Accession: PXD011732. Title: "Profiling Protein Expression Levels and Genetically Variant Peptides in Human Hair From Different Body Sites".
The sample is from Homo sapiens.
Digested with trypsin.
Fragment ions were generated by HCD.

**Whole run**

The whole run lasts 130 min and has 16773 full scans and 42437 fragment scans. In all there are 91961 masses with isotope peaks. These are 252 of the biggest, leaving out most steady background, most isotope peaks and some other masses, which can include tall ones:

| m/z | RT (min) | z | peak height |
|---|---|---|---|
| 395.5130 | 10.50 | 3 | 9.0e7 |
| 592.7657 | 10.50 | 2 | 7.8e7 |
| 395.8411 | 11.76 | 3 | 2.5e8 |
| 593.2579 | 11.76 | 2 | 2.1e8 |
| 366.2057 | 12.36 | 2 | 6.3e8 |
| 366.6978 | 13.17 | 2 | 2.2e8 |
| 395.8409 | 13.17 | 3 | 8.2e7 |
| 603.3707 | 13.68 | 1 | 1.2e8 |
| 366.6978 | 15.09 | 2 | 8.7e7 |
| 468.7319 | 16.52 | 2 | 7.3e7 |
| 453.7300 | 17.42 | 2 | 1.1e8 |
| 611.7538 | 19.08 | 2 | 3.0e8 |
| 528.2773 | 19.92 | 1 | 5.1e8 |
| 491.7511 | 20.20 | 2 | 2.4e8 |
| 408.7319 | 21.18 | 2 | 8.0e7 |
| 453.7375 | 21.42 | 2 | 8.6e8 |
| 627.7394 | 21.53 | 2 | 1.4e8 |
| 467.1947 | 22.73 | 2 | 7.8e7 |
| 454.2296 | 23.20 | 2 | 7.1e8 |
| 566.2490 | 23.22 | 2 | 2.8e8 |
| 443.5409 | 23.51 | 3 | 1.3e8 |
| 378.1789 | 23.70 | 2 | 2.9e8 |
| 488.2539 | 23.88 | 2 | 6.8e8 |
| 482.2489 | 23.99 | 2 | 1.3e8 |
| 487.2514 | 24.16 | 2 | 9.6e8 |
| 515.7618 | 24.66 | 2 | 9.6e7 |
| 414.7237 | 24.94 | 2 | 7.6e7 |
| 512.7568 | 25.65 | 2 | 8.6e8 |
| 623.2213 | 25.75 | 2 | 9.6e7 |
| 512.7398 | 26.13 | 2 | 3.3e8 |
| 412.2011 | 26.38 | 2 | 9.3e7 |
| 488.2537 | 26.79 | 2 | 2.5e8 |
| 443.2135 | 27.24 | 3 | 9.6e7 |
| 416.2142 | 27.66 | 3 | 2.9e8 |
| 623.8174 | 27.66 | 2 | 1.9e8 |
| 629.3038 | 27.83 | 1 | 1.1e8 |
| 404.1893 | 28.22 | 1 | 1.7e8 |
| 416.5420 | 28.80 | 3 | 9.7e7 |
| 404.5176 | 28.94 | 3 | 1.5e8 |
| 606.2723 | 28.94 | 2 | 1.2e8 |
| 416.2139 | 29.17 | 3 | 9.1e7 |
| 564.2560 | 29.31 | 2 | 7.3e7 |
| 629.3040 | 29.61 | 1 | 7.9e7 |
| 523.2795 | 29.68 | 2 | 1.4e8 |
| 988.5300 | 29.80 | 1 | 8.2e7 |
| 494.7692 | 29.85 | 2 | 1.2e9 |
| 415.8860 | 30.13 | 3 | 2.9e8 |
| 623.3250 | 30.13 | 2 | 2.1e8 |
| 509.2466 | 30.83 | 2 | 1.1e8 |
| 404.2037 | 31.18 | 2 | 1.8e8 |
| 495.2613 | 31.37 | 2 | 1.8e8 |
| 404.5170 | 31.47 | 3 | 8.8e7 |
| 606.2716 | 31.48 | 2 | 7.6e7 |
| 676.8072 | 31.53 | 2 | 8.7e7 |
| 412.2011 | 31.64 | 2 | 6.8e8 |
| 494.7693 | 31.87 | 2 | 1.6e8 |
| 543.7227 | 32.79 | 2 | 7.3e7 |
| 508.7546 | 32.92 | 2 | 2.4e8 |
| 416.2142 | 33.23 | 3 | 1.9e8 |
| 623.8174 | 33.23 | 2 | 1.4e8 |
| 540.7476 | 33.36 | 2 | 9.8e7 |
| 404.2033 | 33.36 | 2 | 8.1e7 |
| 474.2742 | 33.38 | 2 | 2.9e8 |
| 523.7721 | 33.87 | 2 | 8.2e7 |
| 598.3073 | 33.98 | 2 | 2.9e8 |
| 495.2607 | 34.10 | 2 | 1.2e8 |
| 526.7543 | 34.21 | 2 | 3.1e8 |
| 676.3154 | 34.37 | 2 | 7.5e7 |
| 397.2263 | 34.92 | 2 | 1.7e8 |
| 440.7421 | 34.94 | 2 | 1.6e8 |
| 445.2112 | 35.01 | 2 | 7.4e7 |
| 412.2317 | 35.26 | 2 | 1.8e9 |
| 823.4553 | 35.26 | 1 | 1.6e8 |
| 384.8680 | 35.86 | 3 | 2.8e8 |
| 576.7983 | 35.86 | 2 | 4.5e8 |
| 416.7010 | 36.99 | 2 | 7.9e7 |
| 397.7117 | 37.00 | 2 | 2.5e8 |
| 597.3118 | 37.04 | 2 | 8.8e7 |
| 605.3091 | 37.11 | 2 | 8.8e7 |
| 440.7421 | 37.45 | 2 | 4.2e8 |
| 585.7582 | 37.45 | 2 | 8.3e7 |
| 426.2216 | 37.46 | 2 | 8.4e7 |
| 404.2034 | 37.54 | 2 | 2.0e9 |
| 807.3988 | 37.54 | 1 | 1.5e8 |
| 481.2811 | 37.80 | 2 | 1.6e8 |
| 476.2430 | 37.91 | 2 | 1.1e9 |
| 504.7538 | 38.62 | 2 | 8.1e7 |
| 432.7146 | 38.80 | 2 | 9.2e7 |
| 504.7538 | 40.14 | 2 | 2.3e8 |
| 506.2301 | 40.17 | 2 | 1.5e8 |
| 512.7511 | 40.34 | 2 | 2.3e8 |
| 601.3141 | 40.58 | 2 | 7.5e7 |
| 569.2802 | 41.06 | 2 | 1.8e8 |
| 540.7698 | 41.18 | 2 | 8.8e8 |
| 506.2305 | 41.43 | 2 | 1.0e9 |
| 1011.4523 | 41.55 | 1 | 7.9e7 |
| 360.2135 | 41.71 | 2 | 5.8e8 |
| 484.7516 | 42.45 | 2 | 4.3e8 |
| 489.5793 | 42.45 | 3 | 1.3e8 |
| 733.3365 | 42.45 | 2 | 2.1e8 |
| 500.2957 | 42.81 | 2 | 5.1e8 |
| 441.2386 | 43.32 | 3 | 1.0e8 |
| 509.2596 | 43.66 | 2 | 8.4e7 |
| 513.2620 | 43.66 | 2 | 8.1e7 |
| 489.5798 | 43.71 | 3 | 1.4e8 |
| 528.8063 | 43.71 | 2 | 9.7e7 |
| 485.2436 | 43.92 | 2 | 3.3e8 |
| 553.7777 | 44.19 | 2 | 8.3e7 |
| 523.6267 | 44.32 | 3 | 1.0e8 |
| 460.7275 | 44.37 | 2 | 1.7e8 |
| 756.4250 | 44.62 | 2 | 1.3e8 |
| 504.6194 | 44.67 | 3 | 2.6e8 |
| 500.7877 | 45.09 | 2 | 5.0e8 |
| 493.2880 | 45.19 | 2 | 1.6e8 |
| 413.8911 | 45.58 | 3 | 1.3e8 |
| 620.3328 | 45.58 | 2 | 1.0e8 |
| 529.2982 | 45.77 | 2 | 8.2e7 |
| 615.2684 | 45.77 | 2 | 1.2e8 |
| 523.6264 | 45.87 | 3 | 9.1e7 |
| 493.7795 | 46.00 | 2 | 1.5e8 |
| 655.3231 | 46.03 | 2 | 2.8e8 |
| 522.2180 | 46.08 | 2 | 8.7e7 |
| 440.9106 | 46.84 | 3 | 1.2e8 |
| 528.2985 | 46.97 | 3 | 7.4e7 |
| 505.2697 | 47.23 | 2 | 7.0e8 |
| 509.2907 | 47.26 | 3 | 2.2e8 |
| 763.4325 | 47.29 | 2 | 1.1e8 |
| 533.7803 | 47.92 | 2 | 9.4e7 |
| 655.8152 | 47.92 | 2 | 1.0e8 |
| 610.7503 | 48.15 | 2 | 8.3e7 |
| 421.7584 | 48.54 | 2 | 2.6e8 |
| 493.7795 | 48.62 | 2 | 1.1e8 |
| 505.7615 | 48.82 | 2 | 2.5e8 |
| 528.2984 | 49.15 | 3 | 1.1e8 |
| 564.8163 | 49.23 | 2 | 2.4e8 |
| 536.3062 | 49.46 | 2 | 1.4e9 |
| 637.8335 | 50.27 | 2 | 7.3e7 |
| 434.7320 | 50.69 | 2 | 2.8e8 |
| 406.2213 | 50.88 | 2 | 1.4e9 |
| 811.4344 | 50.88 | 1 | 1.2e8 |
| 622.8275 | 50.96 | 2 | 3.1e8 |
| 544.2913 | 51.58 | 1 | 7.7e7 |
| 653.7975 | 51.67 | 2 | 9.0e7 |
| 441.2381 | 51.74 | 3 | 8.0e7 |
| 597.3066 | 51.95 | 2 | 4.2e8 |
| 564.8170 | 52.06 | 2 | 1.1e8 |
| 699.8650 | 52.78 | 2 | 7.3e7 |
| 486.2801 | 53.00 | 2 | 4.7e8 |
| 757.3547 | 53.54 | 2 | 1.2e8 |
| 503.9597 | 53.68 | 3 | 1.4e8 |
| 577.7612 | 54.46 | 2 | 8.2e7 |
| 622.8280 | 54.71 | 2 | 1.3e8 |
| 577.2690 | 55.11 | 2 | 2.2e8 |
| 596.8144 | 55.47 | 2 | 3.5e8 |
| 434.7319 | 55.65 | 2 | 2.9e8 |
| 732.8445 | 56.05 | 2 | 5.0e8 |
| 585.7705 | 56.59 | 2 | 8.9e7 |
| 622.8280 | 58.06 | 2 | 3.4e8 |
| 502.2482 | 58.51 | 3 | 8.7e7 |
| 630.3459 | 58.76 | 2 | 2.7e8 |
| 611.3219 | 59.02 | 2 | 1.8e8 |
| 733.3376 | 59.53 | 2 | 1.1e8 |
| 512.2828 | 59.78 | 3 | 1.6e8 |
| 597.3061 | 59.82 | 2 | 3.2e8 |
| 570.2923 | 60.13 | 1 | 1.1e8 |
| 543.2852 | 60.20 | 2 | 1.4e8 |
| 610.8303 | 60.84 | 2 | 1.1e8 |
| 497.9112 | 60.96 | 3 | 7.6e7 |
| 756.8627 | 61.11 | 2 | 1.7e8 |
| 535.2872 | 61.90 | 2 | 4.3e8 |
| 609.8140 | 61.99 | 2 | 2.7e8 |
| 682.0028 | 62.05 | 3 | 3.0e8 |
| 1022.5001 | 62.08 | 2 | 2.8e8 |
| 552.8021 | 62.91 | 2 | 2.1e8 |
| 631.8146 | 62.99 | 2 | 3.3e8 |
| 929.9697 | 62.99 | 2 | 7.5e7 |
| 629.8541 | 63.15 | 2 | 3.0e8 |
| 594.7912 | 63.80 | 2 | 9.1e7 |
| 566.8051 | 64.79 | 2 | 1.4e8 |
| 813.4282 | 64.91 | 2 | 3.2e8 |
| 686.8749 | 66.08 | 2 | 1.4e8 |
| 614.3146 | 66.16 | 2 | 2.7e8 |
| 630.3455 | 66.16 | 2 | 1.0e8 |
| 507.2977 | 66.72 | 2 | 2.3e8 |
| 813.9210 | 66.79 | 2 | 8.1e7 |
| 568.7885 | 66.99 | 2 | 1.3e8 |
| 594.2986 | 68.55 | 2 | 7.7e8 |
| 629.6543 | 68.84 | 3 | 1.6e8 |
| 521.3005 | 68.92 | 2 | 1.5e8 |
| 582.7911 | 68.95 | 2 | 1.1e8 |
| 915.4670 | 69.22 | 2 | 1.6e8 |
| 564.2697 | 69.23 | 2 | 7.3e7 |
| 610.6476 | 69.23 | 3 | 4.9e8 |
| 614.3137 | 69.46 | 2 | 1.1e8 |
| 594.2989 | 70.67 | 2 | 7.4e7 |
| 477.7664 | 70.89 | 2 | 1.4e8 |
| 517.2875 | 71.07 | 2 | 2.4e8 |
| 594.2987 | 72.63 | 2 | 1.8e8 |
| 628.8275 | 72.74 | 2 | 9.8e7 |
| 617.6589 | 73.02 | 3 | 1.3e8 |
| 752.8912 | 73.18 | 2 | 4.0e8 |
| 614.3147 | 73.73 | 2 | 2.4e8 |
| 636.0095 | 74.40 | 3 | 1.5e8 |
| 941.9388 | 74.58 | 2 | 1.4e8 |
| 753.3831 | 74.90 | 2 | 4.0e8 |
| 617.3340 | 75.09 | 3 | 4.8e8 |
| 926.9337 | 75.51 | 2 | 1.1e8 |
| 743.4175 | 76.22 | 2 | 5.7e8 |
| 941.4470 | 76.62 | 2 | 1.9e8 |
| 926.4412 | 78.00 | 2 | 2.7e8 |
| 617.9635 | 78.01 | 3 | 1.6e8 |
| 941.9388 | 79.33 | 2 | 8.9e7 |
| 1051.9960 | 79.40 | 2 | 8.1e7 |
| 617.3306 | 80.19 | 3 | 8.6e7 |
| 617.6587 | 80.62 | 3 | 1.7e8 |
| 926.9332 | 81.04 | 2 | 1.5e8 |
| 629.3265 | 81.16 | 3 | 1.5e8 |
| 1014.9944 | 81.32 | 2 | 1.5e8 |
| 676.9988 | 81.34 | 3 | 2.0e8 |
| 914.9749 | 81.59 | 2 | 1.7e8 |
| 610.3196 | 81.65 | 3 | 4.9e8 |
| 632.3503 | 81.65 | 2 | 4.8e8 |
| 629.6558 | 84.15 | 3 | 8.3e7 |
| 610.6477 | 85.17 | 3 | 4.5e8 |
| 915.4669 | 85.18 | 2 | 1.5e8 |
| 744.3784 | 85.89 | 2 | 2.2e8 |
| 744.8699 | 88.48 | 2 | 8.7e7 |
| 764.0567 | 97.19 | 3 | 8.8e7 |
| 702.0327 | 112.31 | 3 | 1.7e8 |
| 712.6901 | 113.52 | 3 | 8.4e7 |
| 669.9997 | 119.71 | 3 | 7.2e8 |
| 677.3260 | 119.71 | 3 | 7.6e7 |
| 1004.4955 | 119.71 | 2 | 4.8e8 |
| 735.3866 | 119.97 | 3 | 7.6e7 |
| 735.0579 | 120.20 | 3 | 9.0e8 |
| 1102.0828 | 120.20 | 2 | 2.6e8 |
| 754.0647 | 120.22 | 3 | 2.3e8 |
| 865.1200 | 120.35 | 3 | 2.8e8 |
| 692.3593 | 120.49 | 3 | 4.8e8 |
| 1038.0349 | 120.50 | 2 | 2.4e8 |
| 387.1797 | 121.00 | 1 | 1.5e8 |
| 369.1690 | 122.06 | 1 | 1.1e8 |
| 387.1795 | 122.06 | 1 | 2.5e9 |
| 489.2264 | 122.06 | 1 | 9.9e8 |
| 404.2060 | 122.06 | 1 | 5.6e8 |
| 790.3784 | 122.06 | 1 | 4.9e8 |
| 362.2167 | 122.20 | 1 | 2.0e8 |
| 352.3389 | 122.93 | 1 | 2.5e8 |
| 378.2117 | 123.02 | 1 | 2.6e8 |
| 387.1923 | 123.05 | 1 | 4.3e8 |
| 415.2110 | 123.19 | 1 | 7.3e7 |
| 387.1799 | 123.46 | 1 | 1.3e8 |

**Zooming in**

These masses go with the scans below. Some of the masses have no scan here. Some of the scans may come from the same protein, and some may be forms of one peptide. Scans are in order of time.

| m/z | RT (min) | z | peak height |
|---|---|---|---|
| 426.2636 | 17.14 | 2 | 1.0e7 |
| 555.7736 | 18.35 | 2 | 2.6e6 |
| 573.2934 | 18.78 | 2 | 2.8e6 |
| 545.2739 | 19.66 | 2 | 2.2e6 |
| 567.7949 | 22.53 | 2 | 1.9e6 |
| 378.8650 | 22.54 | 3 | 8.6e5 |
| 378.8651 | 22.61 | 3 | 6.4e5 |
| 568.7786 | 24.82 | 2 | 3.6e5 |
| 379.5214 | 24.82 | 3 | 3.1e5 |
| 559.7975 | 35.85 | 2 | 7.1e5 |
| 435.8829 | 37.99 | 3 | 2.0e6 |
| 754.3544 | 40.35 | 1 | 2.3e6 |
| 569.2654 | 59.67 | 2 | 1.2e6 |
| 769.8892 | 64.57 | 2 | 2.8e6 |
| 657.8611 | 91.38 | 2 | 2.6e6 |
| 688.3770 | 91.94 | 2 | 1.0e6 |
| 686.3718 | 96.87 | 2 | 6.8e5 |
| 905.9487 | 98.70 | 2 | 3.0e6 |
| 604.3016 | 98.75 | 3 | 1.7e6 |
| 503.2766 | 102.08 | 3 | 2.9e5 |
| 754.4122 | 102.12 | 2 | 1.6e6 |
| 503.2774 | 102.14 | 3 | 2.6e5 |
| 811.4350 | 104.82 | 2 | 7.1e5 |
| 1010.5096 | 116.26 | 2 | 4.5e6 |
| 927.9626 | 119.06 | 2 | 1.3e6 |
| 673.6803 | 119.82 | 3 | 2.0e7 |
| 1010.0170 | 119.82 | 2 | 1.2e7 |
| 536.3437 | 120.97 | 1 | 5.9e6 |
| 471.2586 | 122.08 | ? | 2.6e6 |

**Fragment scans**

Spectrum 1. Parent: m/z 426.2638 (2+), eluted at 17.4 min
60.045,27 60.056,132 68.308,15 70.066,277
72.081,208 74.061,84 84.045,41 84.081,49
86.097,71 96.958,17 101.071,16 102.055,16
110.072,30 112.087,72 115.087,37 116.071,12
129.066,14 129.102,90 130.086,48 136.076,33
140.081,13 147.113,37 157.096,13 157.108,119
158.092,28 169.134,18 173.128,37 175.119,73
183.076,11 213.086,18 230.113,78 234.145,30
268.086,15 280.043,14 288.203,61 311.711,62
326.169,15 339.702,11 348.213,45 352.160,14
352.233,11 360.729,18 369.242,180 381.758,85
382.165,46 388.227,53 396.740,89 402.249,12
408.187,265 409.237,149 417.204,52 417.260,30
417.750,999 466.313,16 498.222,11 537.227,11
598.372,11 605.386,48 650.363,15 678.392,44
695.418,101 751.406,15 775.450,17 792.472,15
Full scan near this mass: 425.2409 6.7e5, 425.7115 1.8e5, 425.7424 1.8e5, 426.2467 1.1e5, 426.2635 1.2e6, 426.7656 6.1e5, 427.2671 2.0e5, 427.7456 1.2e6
Ions assigned:
imm P: 70.066
imm V: 72.081
imm L/I: 86.097
imm R-NH3: 112.087
y2-NH3: 213.086
y2: 230.113
b5(2+): 311.711
y6-NH3(2+): 339.702
y6(2+): 348.213
prec-H2O(2+): 417.260
prec-NH3(2+): 417.750
b4: 466.313
y5: 598.372
b5-NH3: 605.386
y6-NH3: 678.392
y6: 695.418
Rank 1: RPVIRPN
ID confidence: toss-up, 55%
Could also be: none found

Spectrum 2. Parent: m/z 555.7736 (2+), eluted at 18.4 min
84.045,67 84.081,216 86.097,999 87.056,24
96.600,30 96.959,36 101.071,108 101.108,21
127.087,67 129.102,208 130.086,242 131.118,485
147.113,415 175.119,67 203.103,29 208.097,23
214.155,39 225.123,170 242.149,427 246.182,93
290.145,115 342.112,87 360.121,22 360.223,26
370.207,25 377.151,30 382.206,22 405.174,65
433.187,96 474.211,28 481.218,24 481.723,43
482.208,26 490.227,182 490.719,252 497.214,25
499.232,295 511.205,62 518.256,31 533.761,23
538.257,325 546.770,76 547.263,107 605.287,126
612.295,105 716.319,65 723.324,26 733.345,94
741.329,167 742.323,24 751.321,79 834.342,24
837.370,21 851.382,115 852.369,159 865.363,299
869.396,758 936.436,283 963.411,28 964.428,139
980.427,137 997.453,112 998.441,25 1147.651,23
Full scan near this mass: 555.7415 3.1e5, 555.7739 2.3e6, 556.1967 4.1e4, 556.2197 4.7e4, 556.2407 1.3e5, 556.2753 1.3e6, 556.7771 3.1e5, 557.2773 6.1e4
Ions assigned:
imm E-H2O: 84.045
imm K-NH3: 84.081
imm L/I: 86.097
imm N: 87.056
imm Q: 101.071
imm K: 101.108
y1-H2O: 129.102
y1-NH3: 130.086
y1: 147.113
a2: 214.155
b2-NH3: 225.123
b2: 242.149
y2: 246.182
y3: 360.223
b3: 370.207
y8-H2O(2+): 490.227
y8-NH3(2+): 490.719
y8(2+): 499.232
prec-H2O(2+): 546.770
prec-NH3(2+): 547.263
y5: 612.295
y6-H2O: 723.324
y6: 741.329
b6: 751.321
a7: 837.370
y7-H2O: 851.382
y7-NH3: 852.369
b7: 865.363
y7: 869.396
a8: 936.436
b8: 964.428
y8-NH3: 980.427
y8: 997.453
Rank 1: LQQETENVK with a sodium ion in place of a proton (+21.982 Da) (unlocalised)
ID confidence: very likely, 90%
Could also be: none found

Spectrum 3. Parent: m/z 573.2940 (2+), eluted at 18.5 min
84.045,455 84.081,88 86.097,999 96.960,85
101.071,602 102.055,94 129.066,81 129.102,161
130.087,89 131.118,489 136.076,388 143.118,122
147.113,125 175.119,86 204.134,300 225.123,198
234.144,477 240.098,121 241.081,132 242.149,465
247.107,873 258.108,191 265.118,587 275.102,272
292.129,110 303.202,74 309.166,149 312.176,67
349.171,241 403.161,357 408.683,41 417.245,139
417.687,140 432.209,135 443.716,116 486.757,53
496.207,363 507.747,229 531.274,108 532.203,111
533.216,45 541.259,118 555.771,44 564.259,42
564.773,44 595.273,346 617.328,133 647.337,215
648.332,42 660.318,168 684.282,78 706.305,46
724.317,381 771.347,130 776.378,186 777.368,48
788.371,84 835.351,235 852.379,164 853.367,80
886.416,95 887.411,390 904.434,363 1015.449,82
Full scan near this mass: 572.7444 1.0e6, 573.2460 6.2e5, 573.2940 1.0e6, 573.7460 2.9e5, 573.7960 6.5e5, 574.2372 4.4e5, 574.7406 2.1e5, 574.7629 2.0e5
Ions assigned: nothing assigned
Rank 1: unassigned

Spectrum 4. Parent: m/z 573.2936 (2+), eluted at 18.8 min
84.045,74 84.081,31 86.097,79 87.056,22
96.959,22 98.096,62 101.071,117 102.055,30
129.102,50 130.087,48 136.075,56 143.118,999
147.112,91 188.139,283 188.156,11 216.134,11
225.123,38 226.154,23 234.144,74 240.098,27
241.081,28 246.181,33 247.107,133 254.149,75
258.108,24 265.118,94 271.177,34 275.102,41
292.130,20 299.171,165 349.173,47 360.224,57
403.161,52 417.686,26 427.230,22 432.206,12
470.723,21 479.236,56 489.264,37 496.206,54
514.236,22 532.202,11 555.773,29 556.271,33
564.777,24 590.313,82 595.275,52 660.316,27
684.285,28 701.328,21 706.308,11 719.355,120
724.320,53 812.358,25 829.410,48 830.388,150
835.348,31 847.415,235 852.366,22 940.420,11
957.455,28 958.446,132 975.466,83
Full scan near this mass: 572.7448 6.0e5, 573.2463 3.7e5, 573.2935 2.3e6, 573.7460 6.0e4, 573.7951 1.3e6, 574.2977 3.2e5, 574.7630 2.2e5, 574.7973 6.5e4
Relative to scan 2, the neutral mass is about 35.04 Da heavier. Shared peaks include that scan's y1, y2 and y3.
Ions assigned:
imm E-H2O: 84.045
imm K-NH3: 84.081
imm L/I: 86.097
imm N: 87.056
imm Q: 101.071
imm E: 102.055
y1-H2O: 129.102
y1-NH3: 130.087
a1: 143.118
y1: 147.112
int(QE-H2O): 240.098
y2: 246.181
int(QE): 258.108
a2: 271.177
b2: 299.171
y3: 360.224
b3: 427.230
y8-H2O(2+): 479.236
y4: 489.264
b4: 556.271
prec-NH3(2+): 564.777
y5: 590.313
y6: 719.355
y7-H2O: 829.410
y7-NH3: 830.388
y7: 847.415
y8-H2O: 957.455
y8-NH3: 958.446
y8: 975.466
Rank 1: [Carbamidomethyl]-LQQETENVK
ID confidence: very likely, 85%
Could also be: none found

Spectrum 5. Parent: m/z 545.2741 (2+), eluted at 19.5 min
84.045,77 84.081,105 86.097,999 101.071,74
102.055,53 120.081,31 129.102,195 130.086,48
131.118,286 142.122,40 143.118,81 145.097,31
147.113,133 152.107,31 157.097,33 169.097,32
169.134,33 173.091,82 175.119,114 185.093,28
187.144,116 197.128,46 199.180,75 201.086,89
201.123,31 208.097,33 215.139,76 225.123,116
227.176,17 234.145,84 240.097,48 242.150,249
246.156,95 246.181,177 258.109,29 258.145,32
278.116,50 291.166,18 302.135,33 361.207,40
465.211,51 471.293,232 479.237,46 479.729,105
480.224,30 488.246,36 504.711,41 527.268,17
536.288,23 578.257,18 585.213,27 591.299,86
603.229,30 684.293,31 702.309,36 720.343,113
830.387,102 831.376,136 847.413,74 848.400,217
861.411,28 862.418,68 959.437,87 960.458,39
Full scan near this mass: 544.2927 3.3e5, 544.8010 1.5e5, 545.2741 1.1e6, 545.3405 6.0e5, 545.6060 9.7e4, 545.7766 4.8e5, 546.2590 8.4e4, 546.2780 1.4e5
Relative to scan 2, the neutral mass is about 21.00 Da lighter. Recurring here: scan 2's b2, y1 and y2. Shifted by that mass: that scan's y5 to 591.299, y6 to 720.343, y7 to 848.400.
Ions assigned:
imm E-H2O: 84.045
imm K-NH3: 84.081
imm L/I: 86.097
imm Q: 101.071
imm E: 102.055
y1-H2O: 129.102
y1-NH3: 130.086
y1: 147.113
b2-NH3: 225.123
int(QE-H2O): 240.097
b2: 242.150
y2: 246.181
int(QE): 258.109
y3: 361.207
y8-H2O(2+): 479.729
y8-NH3(2+): 480.224
y5: 591.299
y6: 720.343
y7-H2O: 830.387
y7-NH3: 831.376
y7: 848.400
y8-NH3: 959.437
Rank 1: LQQETEN[Deamidated]VK
ID confidence: near certain, 99%
Could also be: none found

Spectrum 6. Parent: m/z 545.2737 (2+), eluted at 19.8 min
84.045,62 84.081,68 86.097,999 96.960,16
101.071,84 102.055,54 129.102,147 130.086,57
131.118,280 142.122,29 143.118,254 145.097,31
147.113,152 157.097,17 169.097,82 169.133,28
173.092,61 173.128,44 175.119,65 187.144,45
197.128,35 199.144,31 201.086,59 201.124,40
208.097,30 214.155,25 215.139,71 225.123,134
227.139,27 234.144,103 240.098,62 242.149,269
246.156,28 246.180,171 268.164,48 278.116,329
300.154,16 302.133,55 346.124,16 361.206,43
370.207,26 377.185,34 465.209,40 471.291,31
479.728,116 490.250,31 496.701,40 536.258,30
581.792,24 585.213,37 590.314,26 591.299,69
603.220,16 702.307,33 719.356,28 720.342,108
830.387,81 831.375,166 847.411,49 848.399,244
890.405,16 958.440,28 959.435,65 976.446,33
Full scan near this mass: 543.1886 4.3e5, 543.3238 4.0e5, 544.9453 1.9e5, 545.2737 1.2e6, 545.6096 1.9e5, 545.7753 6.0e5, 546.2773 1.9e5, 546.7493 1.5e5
The same precursor as scan 5 and at about the same time. The peaks in common include that scan's b2, y1, y2, y3, y5, y6 and y7.
Ions assigned:
imm E-H2O: 84.045
imm K-NH3: 84.081
imm L/I: 86.097
imm Q: 101.071
imm E: 102.055
y1-H2O: 129.102
y1-NH3: 130.086
y1: 147.113
a2: 214.155
b2-NH3: 225.123
b2: 242.149
y2: 246.180
int(TEN[Deamidated]): 346.124
y3: 361.206
b3: 370.207
y8-H2O(2+): 479.728
y4: 490.250
y5: 591.299
y6: 720.342
y7-H2O: 830.387
y7-NH3: 831.375
y7: 848.399
y8-H2O: 958.440
y8-NH3: 959.435
y8: 976.446
Rank 1: LQQETEN[Deamidated]VK
ID confidence: near certain, 99%
Could also be: none found

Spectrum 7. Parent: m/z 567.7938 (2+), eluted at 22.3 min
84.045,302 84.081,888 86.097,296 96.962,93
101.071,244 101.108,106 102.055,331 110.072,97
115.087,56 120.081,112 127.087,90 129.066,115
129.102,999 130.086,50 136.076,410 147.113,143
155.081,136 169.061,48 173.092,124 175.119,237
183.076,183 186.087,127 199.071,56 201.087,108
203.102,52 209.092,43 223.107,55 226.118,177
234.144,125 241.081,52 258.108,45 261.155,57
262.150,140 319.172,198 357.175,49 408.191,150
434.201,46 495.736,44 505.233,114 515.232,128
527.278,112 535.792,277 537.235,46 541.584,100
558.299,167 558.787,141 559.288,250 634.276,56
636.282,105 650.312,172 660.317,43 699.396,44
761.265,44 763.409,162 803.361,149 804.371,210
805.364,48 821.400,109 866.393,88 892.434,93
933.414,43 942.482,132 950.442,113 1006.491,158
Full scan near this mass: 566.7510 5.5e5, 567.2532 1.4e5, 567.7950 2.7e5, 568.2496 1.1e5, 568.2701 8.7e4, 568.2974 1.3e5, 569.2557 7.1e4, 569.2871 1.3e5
Ions assigned:
imm E-H2O: 84.045
imm K-NH3: 84.081
imm L/I: 86.097
a1: 101.108
imm E: 102.055
y1-H2O: 129.102
y1-NH3: 130.086
y1: 147.113
b2-NH3: 226.118
y2: 261.155
int(NEI): 357.175
y3: 408.191
prec-CH4SO(2+): 535.792
y4: 537.235
prec-H2O(2+): 558.787
prec-NH3(2+): 559.288
y5: 650.312
y6: 763.409
y7: 892.434
y8: 1006.491
Rank 1: KNEILEM[Oxidation]NK
ID confidence: near certain, 99%
Could also be: none found

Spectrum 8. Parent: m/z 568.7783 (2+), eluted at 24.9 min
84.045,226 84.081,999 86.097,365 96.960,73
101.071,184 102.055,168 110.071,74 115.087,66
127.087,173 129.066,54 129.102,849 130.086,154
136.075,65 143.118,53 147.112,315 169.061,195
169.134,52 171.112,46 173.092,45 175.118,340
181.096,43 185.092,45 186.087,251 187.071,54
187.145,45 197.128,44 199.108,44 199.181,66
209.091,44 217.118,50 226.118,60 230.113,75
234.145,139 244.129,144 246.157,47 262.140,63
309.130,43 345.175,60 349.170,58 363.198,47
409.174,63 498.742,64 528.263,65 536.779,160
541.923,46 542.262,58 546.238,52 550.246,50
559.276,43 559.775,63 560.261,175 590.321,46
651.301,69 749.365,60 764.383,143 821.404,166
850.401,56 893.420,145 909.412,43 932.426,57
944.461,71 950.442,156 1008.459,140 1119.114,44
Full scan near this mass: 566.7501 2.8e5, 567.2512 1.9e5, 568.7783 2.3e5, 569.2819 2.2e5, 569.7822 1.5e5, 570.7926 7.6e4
Ions assigned:
imm E-H2O: 84.045
imm K-NH3: 84.081
imm L/I: 86.097
imm E: 102.055
y1-H2O: 129.102
y1-NH3: 130.086
y1: 147.112
b2-H2O: 226.118
b2: 244.129
y2: 262.140
a3: 345.175
y3: 409.174
prec-CH4SO(2+): 536.779
prec-H2O(2+): 559.775
prec-NH3(2+): 560.261
y5: 651.301
y6: 764.383
y7: 893.420
y8-CH4SO: 944.461
y8: 1008.459
Rank 1: KN[Deamidated]EILEM[Oxidation]N[Deamidated]K
ID confidence: near certain, 99%
Could also be: none found

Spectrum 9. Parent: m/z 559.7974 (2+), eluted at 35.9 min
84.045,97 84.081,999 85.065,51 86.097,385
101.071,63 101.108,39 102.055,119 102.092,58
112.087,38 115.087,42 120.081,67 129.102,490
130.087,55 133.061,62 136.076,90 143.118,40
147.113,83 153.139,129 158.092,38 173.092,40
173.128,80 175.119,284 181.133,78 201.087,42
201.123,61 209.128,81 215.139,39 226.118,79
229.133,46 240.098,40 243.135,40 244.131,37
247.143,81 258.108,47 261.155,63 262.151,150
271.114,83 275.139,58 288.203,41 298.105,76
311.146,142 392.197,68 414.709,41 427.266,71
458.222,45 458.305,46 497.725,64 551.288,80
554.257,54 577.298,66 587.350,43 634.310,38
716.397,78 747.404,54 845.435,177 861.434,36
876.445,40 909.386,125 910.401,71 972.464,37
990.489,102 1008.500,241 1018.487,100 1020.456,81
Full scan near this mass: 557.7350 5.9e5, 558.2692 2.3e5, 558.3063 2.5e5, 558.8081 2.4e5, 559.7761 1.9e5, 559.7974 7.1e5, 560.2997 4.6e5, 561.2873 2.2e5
Against scan 7, the neutral mass is about 15.99 Da lighter. Shared peaks include that scan's y1 and y2. Shifted by that mass: that scan's y3 to 392.197, y5 to 634.310, y6 to 747.404, y7 to 876.445, y8 to 990.489.
Ions assigned:
imm E-H2O: 84.045
imm K-NH3: 84.081
imm L/I: 86.097
a1: 101.108
imm E: 102.055
y1-H2O: 129.102
y1-NH3: 130.087
y1: 147.113
b2-NH3: 226.118
b4(2+): 243.135
y2-NH3: 244.131
y2: 261.155
y3: 392.197
prec-NH3(2+): 551.288
y5: 634.310
y6: 747.404
y7: 876.445
b8: 972.464
y8: 990.489
Rank 1: KNEILEMNK
ID confidence: near certain, 99%
Could also be: none found

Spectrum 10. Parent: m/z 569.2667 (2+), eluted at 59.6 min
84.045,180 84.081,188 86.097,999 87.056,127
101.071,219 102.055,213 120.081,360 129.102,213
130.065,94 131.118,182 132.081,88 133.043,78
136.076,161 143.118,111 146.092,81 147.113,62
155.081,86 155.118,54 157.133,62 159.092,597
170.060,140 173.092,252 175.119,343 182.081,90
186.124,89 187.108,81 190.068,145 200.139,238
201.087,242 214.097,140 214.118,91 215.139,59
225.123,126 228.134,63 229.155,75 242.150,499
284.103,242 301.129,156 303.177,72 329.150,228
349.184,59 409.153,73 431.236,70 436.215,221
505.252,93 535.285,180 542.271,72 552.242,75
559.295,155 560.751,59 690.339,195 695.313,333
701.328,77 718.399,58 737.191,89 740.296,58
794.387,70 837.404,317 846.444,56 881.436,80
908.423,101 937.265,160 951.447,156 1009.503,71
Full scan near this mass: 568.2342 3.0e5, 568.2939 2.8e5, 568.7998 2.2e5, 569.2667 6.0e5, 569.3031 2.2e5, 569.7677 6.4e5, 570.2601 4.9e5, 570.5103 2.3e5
Ions assigned:
imm Q-NH3: 84.045
imm N: 87.056
imm Q: 101.071
imm F: 120.081
imm W: 159.092
y1: 175.119
b2-NH3: 284.103
b2: 301.129
y2: 303.177
y3: 431.236
y4-NH3: 542.271
y4: 559.295
prec-NH3(2+): 560.751
y5: 690.339
y6: 837.404
y7: 951.447
Rank 1: WNFMQQQR
ID confidence: near certain, 99%
Could also be: none found

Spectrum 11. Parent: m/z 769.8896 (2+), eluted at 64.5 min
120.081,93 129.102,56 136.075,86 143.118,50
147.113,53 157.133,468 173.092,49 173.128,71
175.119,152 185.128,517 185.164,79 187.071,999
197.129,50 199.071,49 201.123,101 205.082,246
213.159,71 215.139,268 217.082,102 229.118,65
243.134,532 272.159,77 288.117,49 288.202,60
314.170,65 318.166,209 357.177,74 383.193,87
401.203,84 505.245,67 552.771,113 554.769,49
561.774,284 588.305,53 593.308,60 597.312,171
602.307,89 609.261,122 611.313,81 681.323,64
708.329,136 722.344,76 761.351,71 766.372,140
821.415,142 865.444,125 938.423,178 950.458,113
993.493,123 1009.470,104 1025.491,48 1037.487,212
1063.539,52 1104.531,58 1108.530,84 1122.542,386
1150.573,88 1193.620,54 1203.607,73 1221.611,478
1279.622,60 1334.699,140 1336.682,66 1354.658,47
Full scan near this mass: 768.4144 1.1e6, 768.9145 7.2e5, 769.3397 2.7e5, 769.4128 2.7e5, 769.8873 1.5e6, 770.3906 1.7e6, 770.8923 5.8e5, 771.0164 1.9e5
Ions assigned:
a2: 157.133
b2: 185.128
int(VL-CO): 185.164
y2-H2O: 187.071
int(SE-H2O): 199.071
int(LD-CO): 201.123
y2: 205.082
int(VL): 213.159
int(EL-CO): 215.139
int(SE): 217.082
int(LD): 229.118
int(EL): 243.134
b3: 272.159
int(ASE): 288.117
y3: 318.166
int(VQE): 357.177
b4-H2O: 383.193
b4: 401.203
b10-H2O(2+): 552.771
b10(2+): 561.774
b11-H2O(2+): 602.307
b11(2+): 611.313
b7: 766.372
b8: 865.444
b9: 993.493
y9: 1025.491
b10-H2O: 1104.531
b10: 1122.542
a11: 1193.620
b11-H2O: 1203.607
b11: 1221.611
b12: 1334.699
y12: 1354.658
Rank 1: LASELDHVQEVLEG
ID confidence: near certain, 99%
Could also be: none found

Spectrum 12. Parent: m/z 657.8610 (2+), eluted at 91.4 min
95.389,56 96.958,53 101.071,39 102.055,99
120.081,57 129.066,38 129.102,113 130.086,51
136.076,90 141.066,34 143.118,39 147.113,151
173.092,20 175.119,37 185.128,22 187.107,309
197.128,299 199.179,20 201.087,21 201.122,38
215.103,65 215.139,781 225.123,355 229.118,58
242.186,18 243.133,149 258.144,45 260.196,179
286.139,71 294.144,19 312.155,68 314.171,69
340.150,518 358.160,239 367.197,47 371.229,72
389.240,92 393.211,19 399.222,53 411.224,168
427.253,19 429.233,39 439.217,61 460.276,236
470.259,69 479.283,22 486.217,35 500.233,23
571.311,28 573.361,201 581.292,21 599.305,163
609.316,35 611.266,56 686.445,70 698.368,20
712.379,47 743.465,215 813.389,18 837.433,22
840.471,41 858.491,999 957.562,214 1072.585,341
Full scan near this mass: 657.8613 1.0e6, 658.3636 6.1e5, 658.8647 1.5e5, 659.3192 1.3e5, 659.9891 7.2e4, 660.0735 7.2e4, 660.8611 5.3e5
Ions assigned:
a1: 102.055
y1-H2O: 129.102
y1-NH3: 130.086
y1: 147.113
int(AE-CO): 173.092
int(IA): 185.128
int(DV-CO): 187.107
int(AE): 201.087
int(LD-CO): 201.122
int(DV): 215.103
a2: 215.139
b2-H2O: 225.123
int(LD): 229.118
y2-H2O: 242.186
b2: 243.133
y2: 260.196
int(DGI): 286.139
int(IAE): 314.171
b3-H2O: 340.150
b3: 358.160
y3-H2O: 371.229
y3: 389.240
int(DGII): 399.222
int(IIAE): 427.253
b4-H2O: 439.217
y4: 460.276
y9(2+): 479.283
y5: 573.361
b6-H2O: 611.266
y6: 686.445
y7: 743.465
b8-H2O: 837.433
y8: 858.491
y9: 957.562
y10: 1072.585
Rank 1: ELDVDGIIAEIK
ID confidence: near certain, 99%
Could also be: none found

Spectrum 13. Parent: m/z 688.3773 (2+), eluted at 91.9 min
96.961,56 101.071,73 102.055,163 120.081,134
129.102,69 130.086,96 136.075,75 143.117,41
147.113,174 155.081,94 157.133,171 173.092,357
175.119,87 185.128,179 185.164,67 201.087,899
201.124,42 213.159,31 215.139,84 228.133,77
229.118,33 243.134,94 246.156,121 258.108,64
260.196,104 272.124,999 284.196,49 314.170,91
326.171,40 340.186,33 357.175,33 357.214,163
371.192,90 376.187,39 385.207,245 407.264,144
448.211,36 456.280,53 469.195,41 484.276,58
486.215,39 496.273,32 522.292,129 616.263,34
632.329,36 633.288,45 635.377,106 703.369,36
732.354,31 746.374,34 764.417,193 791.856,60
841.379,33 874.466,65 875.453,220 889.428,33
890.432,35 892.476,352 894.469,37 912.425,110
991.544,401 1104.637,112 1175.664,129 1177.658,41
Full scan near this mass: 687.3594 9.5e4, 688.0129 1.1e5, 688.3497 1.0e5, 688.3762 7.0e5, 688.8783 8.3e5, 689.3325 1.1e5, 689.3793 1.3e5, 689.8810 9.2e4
Ions assigned:
imm Q: 101.071
imm E: 102.055
imm F: 120.081
y1-H2O: 129.102
y1-NH3: 130.086
y1: 147.113
int(AL-CO): 157.133
a2: 173.092
int(AL): 185.128
int(LV-CO): 185.164
b2: 201.087
int(ID-CO): 201.124
int(LV): 213.159
int(EI-CO): 215.139
int(VQ): 228.133
int(ID): 229.118
int(EI): 243.134
int(QE): 258.108
y2: 260.196
b3: 272.124
int(ALV): 284.196
int(EAL): 314.170
int(VQE): 357.175
a4: 357.214
int(QEI): 371.192
int(IDF): 376.187
b4: 385.207
y3: 407.264
a5: 456.280
b5: 484.276
int(QEID): 486.215
y8(2+): 496.273
y4: 522.292
y5: 635.377
y6: 764.417
y7-H2O: 874.466
y7-NH3: 875.453
y7: 892.476
y8: 991.544
y9: 1104.637
y10: 1175.664
Rank 1: AEALVQEIDFLK
ID confidence: near certain, 99%
Could also be: none found

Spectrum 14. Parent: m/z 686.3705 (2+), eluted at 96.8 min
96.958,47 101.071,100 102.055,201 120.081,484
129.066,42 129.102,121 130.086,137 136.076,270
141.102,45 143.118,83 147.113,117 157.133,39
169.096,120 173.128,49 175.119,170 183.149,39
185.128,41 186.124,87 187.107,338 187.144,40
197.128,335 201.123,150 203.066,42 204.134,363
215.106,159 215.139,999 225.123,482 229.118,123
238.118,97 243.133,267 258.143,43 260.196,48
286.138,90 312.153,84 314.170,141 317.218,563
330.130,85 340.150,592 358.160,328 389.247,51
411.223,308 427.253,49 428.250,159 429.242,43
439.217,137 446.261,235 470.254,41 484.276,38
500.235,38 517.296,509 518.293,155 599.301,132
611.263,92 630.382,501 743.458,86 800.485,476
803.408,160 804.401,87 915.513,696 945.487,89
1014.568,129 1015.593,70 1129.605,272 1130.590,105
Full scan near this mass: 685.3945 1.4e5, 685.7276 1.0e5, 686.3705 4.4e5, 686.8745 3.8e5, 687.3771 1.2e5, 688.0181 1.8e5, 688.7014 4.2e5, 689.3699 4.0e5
Ions assigned:
a1: 102.055
int(IA-CO): 157.133
int(IA): 185.128
y1-H2O: 186.124
y1-NH3: 187.107
int(LD-CO): 201.123
y1: 204.134
a2: 215.139
b2-H2O: 225.123
int(LD): 229.118
b2: 243.133
int(DGI): 286.138
int(IAE): 314.170
y2: 317.218
int(DVD): 330.130
b3-H2O: 340.150
b3: 358.160
int(IIAE): 427.253
y3-H2O: 428.250
b4-H2O: 439.217
y3: 446.261
y4: 517.296
b6-H2O: 611.263
y5: 630.382
y6: 743.458
y7: 800.485
y8: 915.513
y10: 1129.605
Rank 1: ELDVDGIIAEIK[Carbamidomethyl]
ID confidence: toss-up, 45%
Could also be: ELDVDGIIAE[Carbamidomethyl]IK - long shot, 30%
The site of the modification is ambiguous.

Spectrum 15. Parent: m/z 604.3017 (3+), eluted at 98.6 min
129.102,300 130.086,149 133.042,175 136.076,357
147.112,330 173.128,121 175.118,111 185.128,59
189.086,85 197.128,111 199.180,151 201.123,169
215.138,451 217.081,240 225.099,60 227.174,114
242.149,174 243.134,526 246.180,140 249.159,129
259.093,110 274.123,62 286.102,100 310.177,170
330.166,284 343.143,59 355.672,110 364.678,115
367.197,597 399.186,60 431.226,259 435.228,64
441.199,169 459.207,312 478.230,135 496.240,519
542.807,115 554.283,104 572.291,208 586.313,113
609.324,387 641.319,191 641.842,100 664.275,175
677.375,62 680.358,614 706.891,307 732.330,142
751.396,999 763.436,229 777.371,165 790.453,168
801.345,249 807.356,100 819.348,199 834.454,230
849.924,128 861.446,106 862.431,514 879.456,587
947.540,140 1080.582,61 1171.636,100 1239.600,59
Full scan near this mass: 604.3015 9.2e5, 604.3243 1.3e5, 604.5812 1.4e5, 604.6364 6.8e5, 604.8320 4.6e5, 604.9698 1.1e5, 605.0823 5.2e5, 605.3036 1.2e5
Ions assigned:
y1-H2O: 129.102
y1-NH3: 130.086
imm C(cam): 133.042
imm Y: 136.076
y1: 147.112
int(SL-CO): 173.128
int(AL): 185.128
int(ES-CO): 189.086
int(SL): 201.123
a2: 215.138
int(ES): 217.081
int(LQ): 242.149
b2: 243.134
int(LC[Carbamidomethyl]): 274.123
y2: 310.177
b3: 330.166
y3: 367.197
y8-H2O(2+): 431.226
b4-H2O: 441.199
b4: 459.207
y4-H2O: 478.230
y4: 496.240
b5-H2O: 554.283
b5: 572.291
y5: 609.324
y6: 680.358
b6: 732.330
y7: 751.396
b7-H2O: 801.345
b7: 819.348
y8-H2O: 861.446
y8-NH3: 862.431
y8: 879.456
y11: 1239.600
Rank 1: LESELC[Carbamidomethyl]SLQAALEGYK
ID confidence: near certain, 99%
Could also be: none found

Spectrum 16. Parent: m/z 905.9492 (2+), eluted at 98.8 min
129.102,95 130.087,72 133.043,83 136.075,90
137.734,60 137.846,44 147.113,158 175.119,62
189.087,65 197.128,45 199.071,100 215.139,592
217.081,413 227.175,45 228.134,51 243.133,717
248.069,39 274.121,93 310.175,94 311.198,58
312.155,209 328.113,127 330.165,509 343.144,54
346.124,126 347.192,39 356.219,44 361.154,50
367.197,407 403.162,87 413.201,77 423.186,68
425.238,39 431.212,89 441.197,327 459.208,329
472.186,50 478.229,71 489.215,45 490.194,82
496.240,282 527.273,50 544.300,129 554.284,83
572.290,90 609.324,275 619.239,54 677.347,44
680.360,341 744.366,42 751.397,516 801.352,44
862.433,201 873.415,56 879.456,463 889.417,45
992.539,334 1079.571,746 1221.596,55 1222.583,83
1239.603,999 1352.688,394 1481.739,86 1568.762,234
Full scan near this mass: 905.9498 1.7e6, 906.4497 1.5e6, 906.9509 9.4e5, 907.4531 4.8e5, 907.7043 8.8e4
The same neutral mass as scan 15, in a different charge state and at about the same time. The peaks in common include that scan's y2, y3, y4, y5, y6, y7, y8 and y11.
Ions assigned:
y1-H2O: 129.102
y1-NH3: 130.087
imm C(cam): 133.043
imm Y: 136.075
y1: 147.113
int(ES-CO): 189.087
int(ES-H2O): 199.071
a2: 215.139
int(ES): 217.081
b2: 243.133
int(C[Carbamidomethyl]S): 248.069
int(LC[Carbamidomethyl]): 274.121
y2: 310.175
b3-H2O: 312.155
int(ESE-H2O): 328.113
b3: 330.165
int(LC[Carbamidomethyl]S-H2O): 343.144
int(ESE): 346.124
int(LC[Carbamidomethyl]S): 361.154
y3: 367.197
int(ELC[Carbamidomethyl]): 403.162
a4: 431.212
b4-H2O: 441.197
b4: 459.208
y4-H2O: 478.229
int(C[Carbamidomethyl]SLQ): 489.215
int(SELC[Carbamidomethyl]): 490.194
y4: 496.240
a5: 544.300
b5-H2O: 554.284
b5: 572.290
y5: 609.324
y6: 680.360
y7: 751.397
y8-NH3: 862.433
y8: 879.456
y9: 992.539
y10: 1079.571
y11-H2O: 1221.596
y11-NH3: 1222.583
y11: 1239.603
y12: 1352.688
y13: 1481.739
y14: 1568.762
Rank 1: LESELC[Carbamidomethyl]SLQAALEGYK
ID confidence: near certain, 99%
Could also be: none found

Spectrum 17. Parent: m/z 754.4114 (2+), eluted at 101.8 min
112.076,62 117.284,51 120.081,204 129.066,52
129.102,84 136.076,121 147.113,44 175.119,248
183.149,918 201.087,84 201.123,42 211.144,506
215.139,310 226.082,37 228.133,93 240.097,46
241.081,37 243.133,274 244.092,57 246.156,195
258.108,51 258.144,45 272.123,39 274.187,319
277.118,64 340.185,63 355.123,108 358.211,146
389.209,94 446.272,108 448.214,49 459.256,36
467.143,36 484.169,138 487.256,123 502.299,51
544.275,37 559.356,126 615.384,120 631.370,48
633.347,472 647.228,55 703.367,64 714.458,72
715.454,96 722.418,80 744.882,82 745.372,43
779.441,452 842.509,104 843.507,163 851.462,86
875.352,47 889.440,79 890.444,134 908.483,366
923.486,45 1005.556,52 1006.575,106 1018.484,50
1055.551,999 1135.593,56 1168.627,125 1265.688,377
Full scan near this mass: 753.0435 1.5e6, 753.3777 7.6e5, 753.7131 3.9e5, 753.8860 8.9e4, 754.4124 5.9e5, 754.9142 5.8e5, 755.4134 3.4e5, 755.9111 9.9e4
Ions assigned:
imm F: 120.081
imm Y: 136.076
y1: 175.119
int(PI-CO): 183.149
int(IS): 201.123
int(PI): 211.144
a2: 215.139
b2: 243.133
int(FE): 277.118
b3: 340.185
int(PIF): 358.211
y4: 446.272
int(EPIF): 487.256
int(PIFEG): 544.275
y5: 559.356
y11(2+): 633.347
y6: 722.418
y7: 779.441
y8: 908.483
y9: 1055.551
y10: 1168.627
y11: 1265.688
Rank 1: IEPIFEGYISALR
ID confidence: near certain, 99%
Could also be: none found

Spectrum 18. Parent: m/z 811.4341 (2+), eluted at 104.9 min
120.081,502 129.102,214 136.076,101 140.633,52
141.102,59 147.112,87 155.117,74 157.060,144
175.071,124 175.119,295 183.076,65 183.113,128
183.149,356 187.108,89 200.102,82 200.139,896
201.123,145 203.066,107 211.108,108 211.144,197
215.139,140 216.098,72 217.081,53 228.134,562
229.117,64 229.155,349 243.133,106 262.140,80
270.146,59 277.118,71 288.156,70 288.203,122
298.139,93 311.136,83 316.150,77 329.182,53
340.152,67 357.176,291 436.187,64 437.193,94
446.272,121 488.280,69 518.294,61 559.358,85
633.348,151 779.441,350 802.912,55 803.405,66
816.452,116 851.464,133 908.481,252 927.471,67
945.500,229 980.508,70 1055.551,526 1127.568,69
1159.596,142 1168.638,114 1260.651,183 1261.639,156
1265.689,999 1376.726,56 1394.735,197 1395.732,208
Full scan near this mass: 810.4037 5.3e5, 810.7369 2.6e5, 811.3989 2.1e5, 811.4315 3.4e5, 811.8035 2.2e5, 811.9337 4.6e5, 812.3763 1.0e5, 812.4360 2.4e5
Compared with scan 17, the neutral mass is about 114.05 Da heavier. The peaks in common include that scan's y4, y5, y7, y8, y9, y10, y11 and y11(2+). Shifted by that mass: that scan's b2 to 357.176 (b3 here).
Ions assigned:
imm F: 120.081
imm Y: 136.076
y1: 175.119
int(IS-H2O): 183.113
int(PI-CO): 183.149
a2: 200.139
int(IS): 201.123
b2-NH3: 211.108
int(PI): 211.144
int(IE-CO): 215.139
b2: 228.134
int(IE): 243.133
int(FE): 277.118
y2: 288.203
a3: 329.182
b3-NH3: 340.152
b3: 357.176
y4: 446.272
y5: 559.358
y11(2+): 633.348
y7: 779.441
prec-NH3(2+): 802.912
y8: 908.481
y9: 1055.551
y10: 1168.638
y11: 1265.689
y12-H2O: 1376.726
y12: 1394.735
y12 13C: 1395.732
Rank 1: NIEPIFEGYISALR
ID confidence: near certain, 99%
Could also be: none found

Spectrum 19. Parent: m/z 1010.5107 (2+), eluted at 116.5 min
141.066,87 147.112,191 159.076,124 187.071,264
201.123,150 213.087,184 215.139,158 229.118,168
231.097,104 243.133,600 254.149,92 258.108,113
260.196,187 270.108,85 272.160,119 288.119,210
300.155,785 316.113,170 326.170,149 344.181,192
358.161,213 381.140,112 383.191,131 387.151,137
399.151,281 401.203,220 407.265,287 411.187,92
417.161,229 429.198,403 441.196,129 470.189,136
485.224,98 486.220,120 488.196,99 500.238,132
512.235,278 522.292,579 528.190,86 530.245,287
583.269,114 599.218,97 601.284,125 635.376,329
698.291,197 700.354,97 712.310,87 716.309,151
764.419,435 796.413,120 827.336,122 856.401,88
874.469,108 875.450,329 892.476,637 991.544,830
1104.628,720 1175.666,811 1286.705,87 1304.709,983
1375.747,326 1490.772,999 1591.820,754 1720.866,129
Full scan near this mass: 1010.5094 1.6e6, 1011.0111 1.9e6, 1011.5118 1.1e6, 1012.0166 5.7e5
Compared with scan 13, this peptide measures about 644.27 Da heavier. Shared peaks include scan 13's y3, y4, y5, y6, y7, y8, y9 and y10.
Ions assigned:
y1: 147.112
a2: 159.076
b2: 187.071
int(DL-CO): 201.123
int(ET-H2O): 213.087
int(LE-CO): 215.139
int(DL): 229.118
int(ET): 231.097
int(LE): 243.133
int(QE): 258.108
y2: 260.196
int(TN[Deamidated]A-H2O): 270.108
a3: 272.160
int(TN[Deamidated]A): 288.119
b3: 300.155
int(N[Deamidated]AE): 316.113
int(LET-H2O): 326.170
int(LET): 344.181
int(DLE): 358.161
int(N[Deamidated]AEA): 387.151
a4: 401.203
y3: 407.265
b4-H2O: 411.187
int(ETN[Deamidated]A): 417.161
b4: 429.198
int(QEID): 486.220
b5-H2O: 512.235
y4: 522.292
b5: 530.245
y5: 635.376
b7: 716.309
y6: 764.419
y14(2+): 796.413
b8-H2O: 827.336
y7-H2O: 874.469
y7-NH3: 875.450
y7: 892.476
y8: 991.544
y9: 1104.628
y10: 1175.666
y11-H2O: 1286.705
y11: 1304.709
y12: 1375.747
y13: 1490.772
y14: 1591.820
y15: 1720.866
Rank 1: ADLETN[Deamidated]AEALVQEIDFLK
ID confidence: near certain, 99%
Could also be: none found

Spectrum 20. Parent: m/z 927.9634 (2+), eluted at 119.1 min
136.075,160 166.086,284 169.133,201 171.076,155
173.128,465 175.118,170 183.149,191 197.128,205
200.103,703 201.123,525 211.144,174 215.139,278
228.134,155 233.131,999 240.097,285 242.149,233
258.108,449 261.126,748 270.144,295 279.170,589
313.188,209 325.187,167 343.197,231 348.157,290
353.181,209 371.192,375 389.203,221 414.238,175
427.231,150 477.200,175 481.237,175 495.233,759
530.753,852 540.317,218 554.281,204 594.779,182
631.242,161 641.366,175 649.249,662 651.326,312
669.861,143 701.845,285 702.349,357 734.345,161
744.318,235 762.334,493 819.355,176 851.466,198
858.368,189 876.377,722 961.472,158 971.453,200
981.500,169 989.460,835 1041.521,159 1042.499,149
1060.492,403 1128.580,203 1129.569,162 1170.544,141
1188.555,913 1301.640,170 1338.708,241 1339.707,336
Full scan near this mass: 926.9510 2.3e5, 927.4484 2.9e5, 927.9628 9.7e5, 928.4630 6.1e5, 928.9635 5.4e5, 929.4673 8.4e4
Ions assigned:
y1: 166.086
int(IS-CO): 173.128
b2-CH4SO: 197.128
int(AQ): 200.103
int(IS): 201.123
int(IT): 215.139
int(IGG): 228.134
a2: 233.131
int(QI): 242.149
b2: 261.126
y2: 279.170
int(IAQ): 313.188
int(QIT-H2O): 325.187
int(QIT): 343.197
b3: 348.157
int(ITSS): 389.203
int(AQIT): 414.238
b4: 477.200
y5: 554.281
b6-H2O: 631.242
b6: 649.249
b7-H2O: 744.318
b7: 762.334
b8: 819.355
b9-H2O: 858.368
b9: 876.377
b10-H2O: 971.453
b10: 989.460
b11: 1060.492
b12-H2O: 1170.544
b12: 1188.555
b13: 1301.640
Rank 1: M[Oxidation]ISEGDIGGIAQITSSLF
ID confidence: near certain, 99%
Could also be: none found

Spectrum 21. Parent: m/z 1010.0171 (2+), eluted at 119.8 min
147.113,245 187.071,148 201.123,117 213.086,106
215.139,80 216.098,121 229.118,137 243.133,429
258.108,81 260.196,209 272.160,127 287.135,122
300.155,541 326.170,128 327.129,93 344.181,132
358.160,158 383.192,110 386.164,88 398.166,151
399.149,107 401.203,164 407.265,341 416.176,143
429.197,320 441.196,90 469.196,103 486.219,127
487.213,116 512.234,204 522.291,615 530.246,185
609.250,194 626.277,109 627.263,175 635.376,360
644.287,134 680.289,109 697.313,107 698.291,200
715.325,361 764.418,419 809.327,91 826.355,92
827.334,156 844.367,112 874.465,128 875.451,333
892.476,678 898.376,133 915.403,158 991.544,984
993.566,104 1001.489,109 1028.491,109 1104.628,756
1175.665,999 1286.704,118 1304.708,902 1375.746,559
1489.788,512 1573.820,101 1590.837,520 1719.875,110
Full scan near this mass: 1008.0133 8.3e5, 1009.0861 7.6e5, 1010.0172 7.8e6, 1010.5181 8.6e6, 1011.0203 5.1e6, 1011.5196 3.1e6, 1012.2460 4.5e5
Relative to scan 19, this peptide measures about 0.99 Da lighter. The peaks in common include scan 19's y5, y6, y7, y8, y9, y10, y11 and y12. Shifted by that mass: that scan's b7 to 715.325, y13 to 1489.788, y14 to 1590.837, y15 to 1719.875.
Ions assigned:
y1: 147.113
b2: 187.071
int(DL-CO): 201.123
int(LE-CO): 215.139
int(TN): 216.098
int(DL): 229.118
int(LE): 243.133
int(QE): 258.108
y2: 260.196
a3: 272.160
int(TNA): 287.135
b3: 300.155
int(LET-H2O): 326.170
int(LET): 344.181
int(DLE): 358.160
int(NAEA): 386.164
a4: 401.203
y3: 407.265
int(ETNA): 416.176
b4: 429.197
int(QEID): 486.219
b5-H2O: 512.234
y4: 522.291
b5: 530.246
b6-H2O: 626.277
b6-NH3: 627.263
y5: 635.376
b6: 644.287
b7-H2O: 697.313
b7-NH3: 698.291
b7: 715.325
y6: 764.418
b8-H2O: 826.355
b8-NH3: 827.334
b8: 844.367
y7-H2O: 874.465
y7-NH3: 875.451
y7: 892.476
b9-NH3: 898.376
b9: 915.403
y8: 991.544
b10: 1028.491
y9: 1104.628
y10: 1175.665
y11-H2O: 1286.704
y11: 1304.708
y12: 1375.746
y13: 1489.788
y14-NH3: 1573.820
y14: 1590.837
y15: 1719.875
Rank 1: ADLETNAEALVQEIDFLK
ID confidence: near certain, 99%
Could also be: none found

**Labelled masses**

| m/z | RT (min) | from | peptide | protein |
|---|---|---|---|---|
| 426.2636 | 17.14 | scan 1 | RPVIRPN (uncertain) | DUSP14, if the peptide is right |
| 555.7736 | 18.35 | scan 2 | LQQETENVK with a sodium ion in place of a proton (+21.982 Da) (unlocalised) | KRT82 (or a close relative) |
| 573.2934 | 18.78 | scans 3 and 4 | [Carbamidomethyl]-LQQETENVK | KRT82 (or a close relative) |
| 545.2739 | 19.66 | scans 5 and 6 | LQQETEN[Deamidated]VK | KRT82 (or a close relative) |
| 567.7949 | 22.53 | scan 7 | KNEILEM[Oxidation]NK | KRT82 (or a close relative) |
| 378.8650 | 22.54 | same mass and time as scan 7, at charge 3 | KNEILEM[Oxidation]NK | KRT82 (or a close relative) |
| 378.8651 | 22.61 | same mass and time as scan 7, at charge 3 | KNEILEM[Oxidation]NK | KRT82 (or a close relative) |
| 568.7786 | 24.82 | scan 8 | KN[Deamidated]EILEM[Oxidation]N[Deamidated]K | KRT82 (or a close relative) |
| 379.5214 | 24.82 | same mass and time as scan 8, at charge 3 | KN[Deamidated]EILEM[Oxidation]N[Deamidated]K | KRT82 (or a close relative) |
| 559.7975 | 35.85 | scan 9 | KNEILEMNK | KRT82 (or a close relative) |
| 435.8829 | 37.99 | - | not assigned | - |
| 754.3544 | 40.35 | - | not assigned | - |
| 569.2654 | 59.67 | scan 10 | WNFMQQQR | KRT82 (or a close relative) |
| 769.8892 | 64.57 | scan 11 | LASELDHVQEVLEG | - |
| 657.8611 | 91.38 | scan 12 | ELDVDGIIAEIK | KRT82 (or a close relative) |
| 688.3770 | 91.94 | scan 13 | AEALVQEIDFLK | KRT82 (or a close relative) |
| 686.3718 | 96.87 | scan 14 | ELDVDGIIAEIK[Carbamidomethyl] (only a guess) | KRT82 (or a close relative), if the peptide is right |
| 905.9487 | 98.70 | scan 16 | LESELC[Carbamidomethyl]SLQAALEGYK | KRT82 (or a close relative) |
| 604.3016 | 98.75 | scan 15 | LESELC[Carbamidomethyl]SLQAALEGYK | KRT82 (or a close relative) |
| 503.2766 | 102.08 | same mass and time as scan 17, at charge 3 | IEPIFEGYISALR | KRT82 (or a close relative) |
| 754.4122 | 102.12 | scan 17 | IEPIFEGYISALR | KRT82 (or a close relative) |
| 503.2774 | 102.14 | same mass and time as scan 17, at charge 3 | IEPIFEGYISALR | KRT82 (or a close relative) |
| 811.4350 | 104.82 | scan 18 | NIEPIFEGYISALR | KRT82 (or a close relative) |
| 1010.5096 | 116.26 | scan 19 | ADLETN[Deamidated]AEALVQEIDFLK | KRT82 (or a close relative) |
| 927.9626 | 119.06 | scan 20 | M[Oxidation]ISEGDIGGIAQITSSLF | DUSP14 |
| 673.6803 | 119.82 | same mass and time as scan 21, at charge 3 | ADLETNAEALVQEIDFLK | KRT82 (or a close relative) |
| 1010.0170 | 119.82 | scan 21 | ADLETNAEALVQEIDFLK | KRT82 (or a close relative) |
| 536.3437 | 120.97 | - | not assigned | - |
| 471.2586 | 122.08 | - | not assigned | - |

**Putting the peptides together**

- Scans 2, 4, 5, 6, 7, 8, 9, 10, 12, 13, 15, 16, 17, 18, 19 and 21: 9 peptides of Keratin, type II cuticular Hb2 (KRT82, Q9NSB4). These scans cover residues 152-159, 164-177, 190-205, 237-254, 282-293, 333-341 and 346-354 of its 513 residues. Scan 14 may belong here too.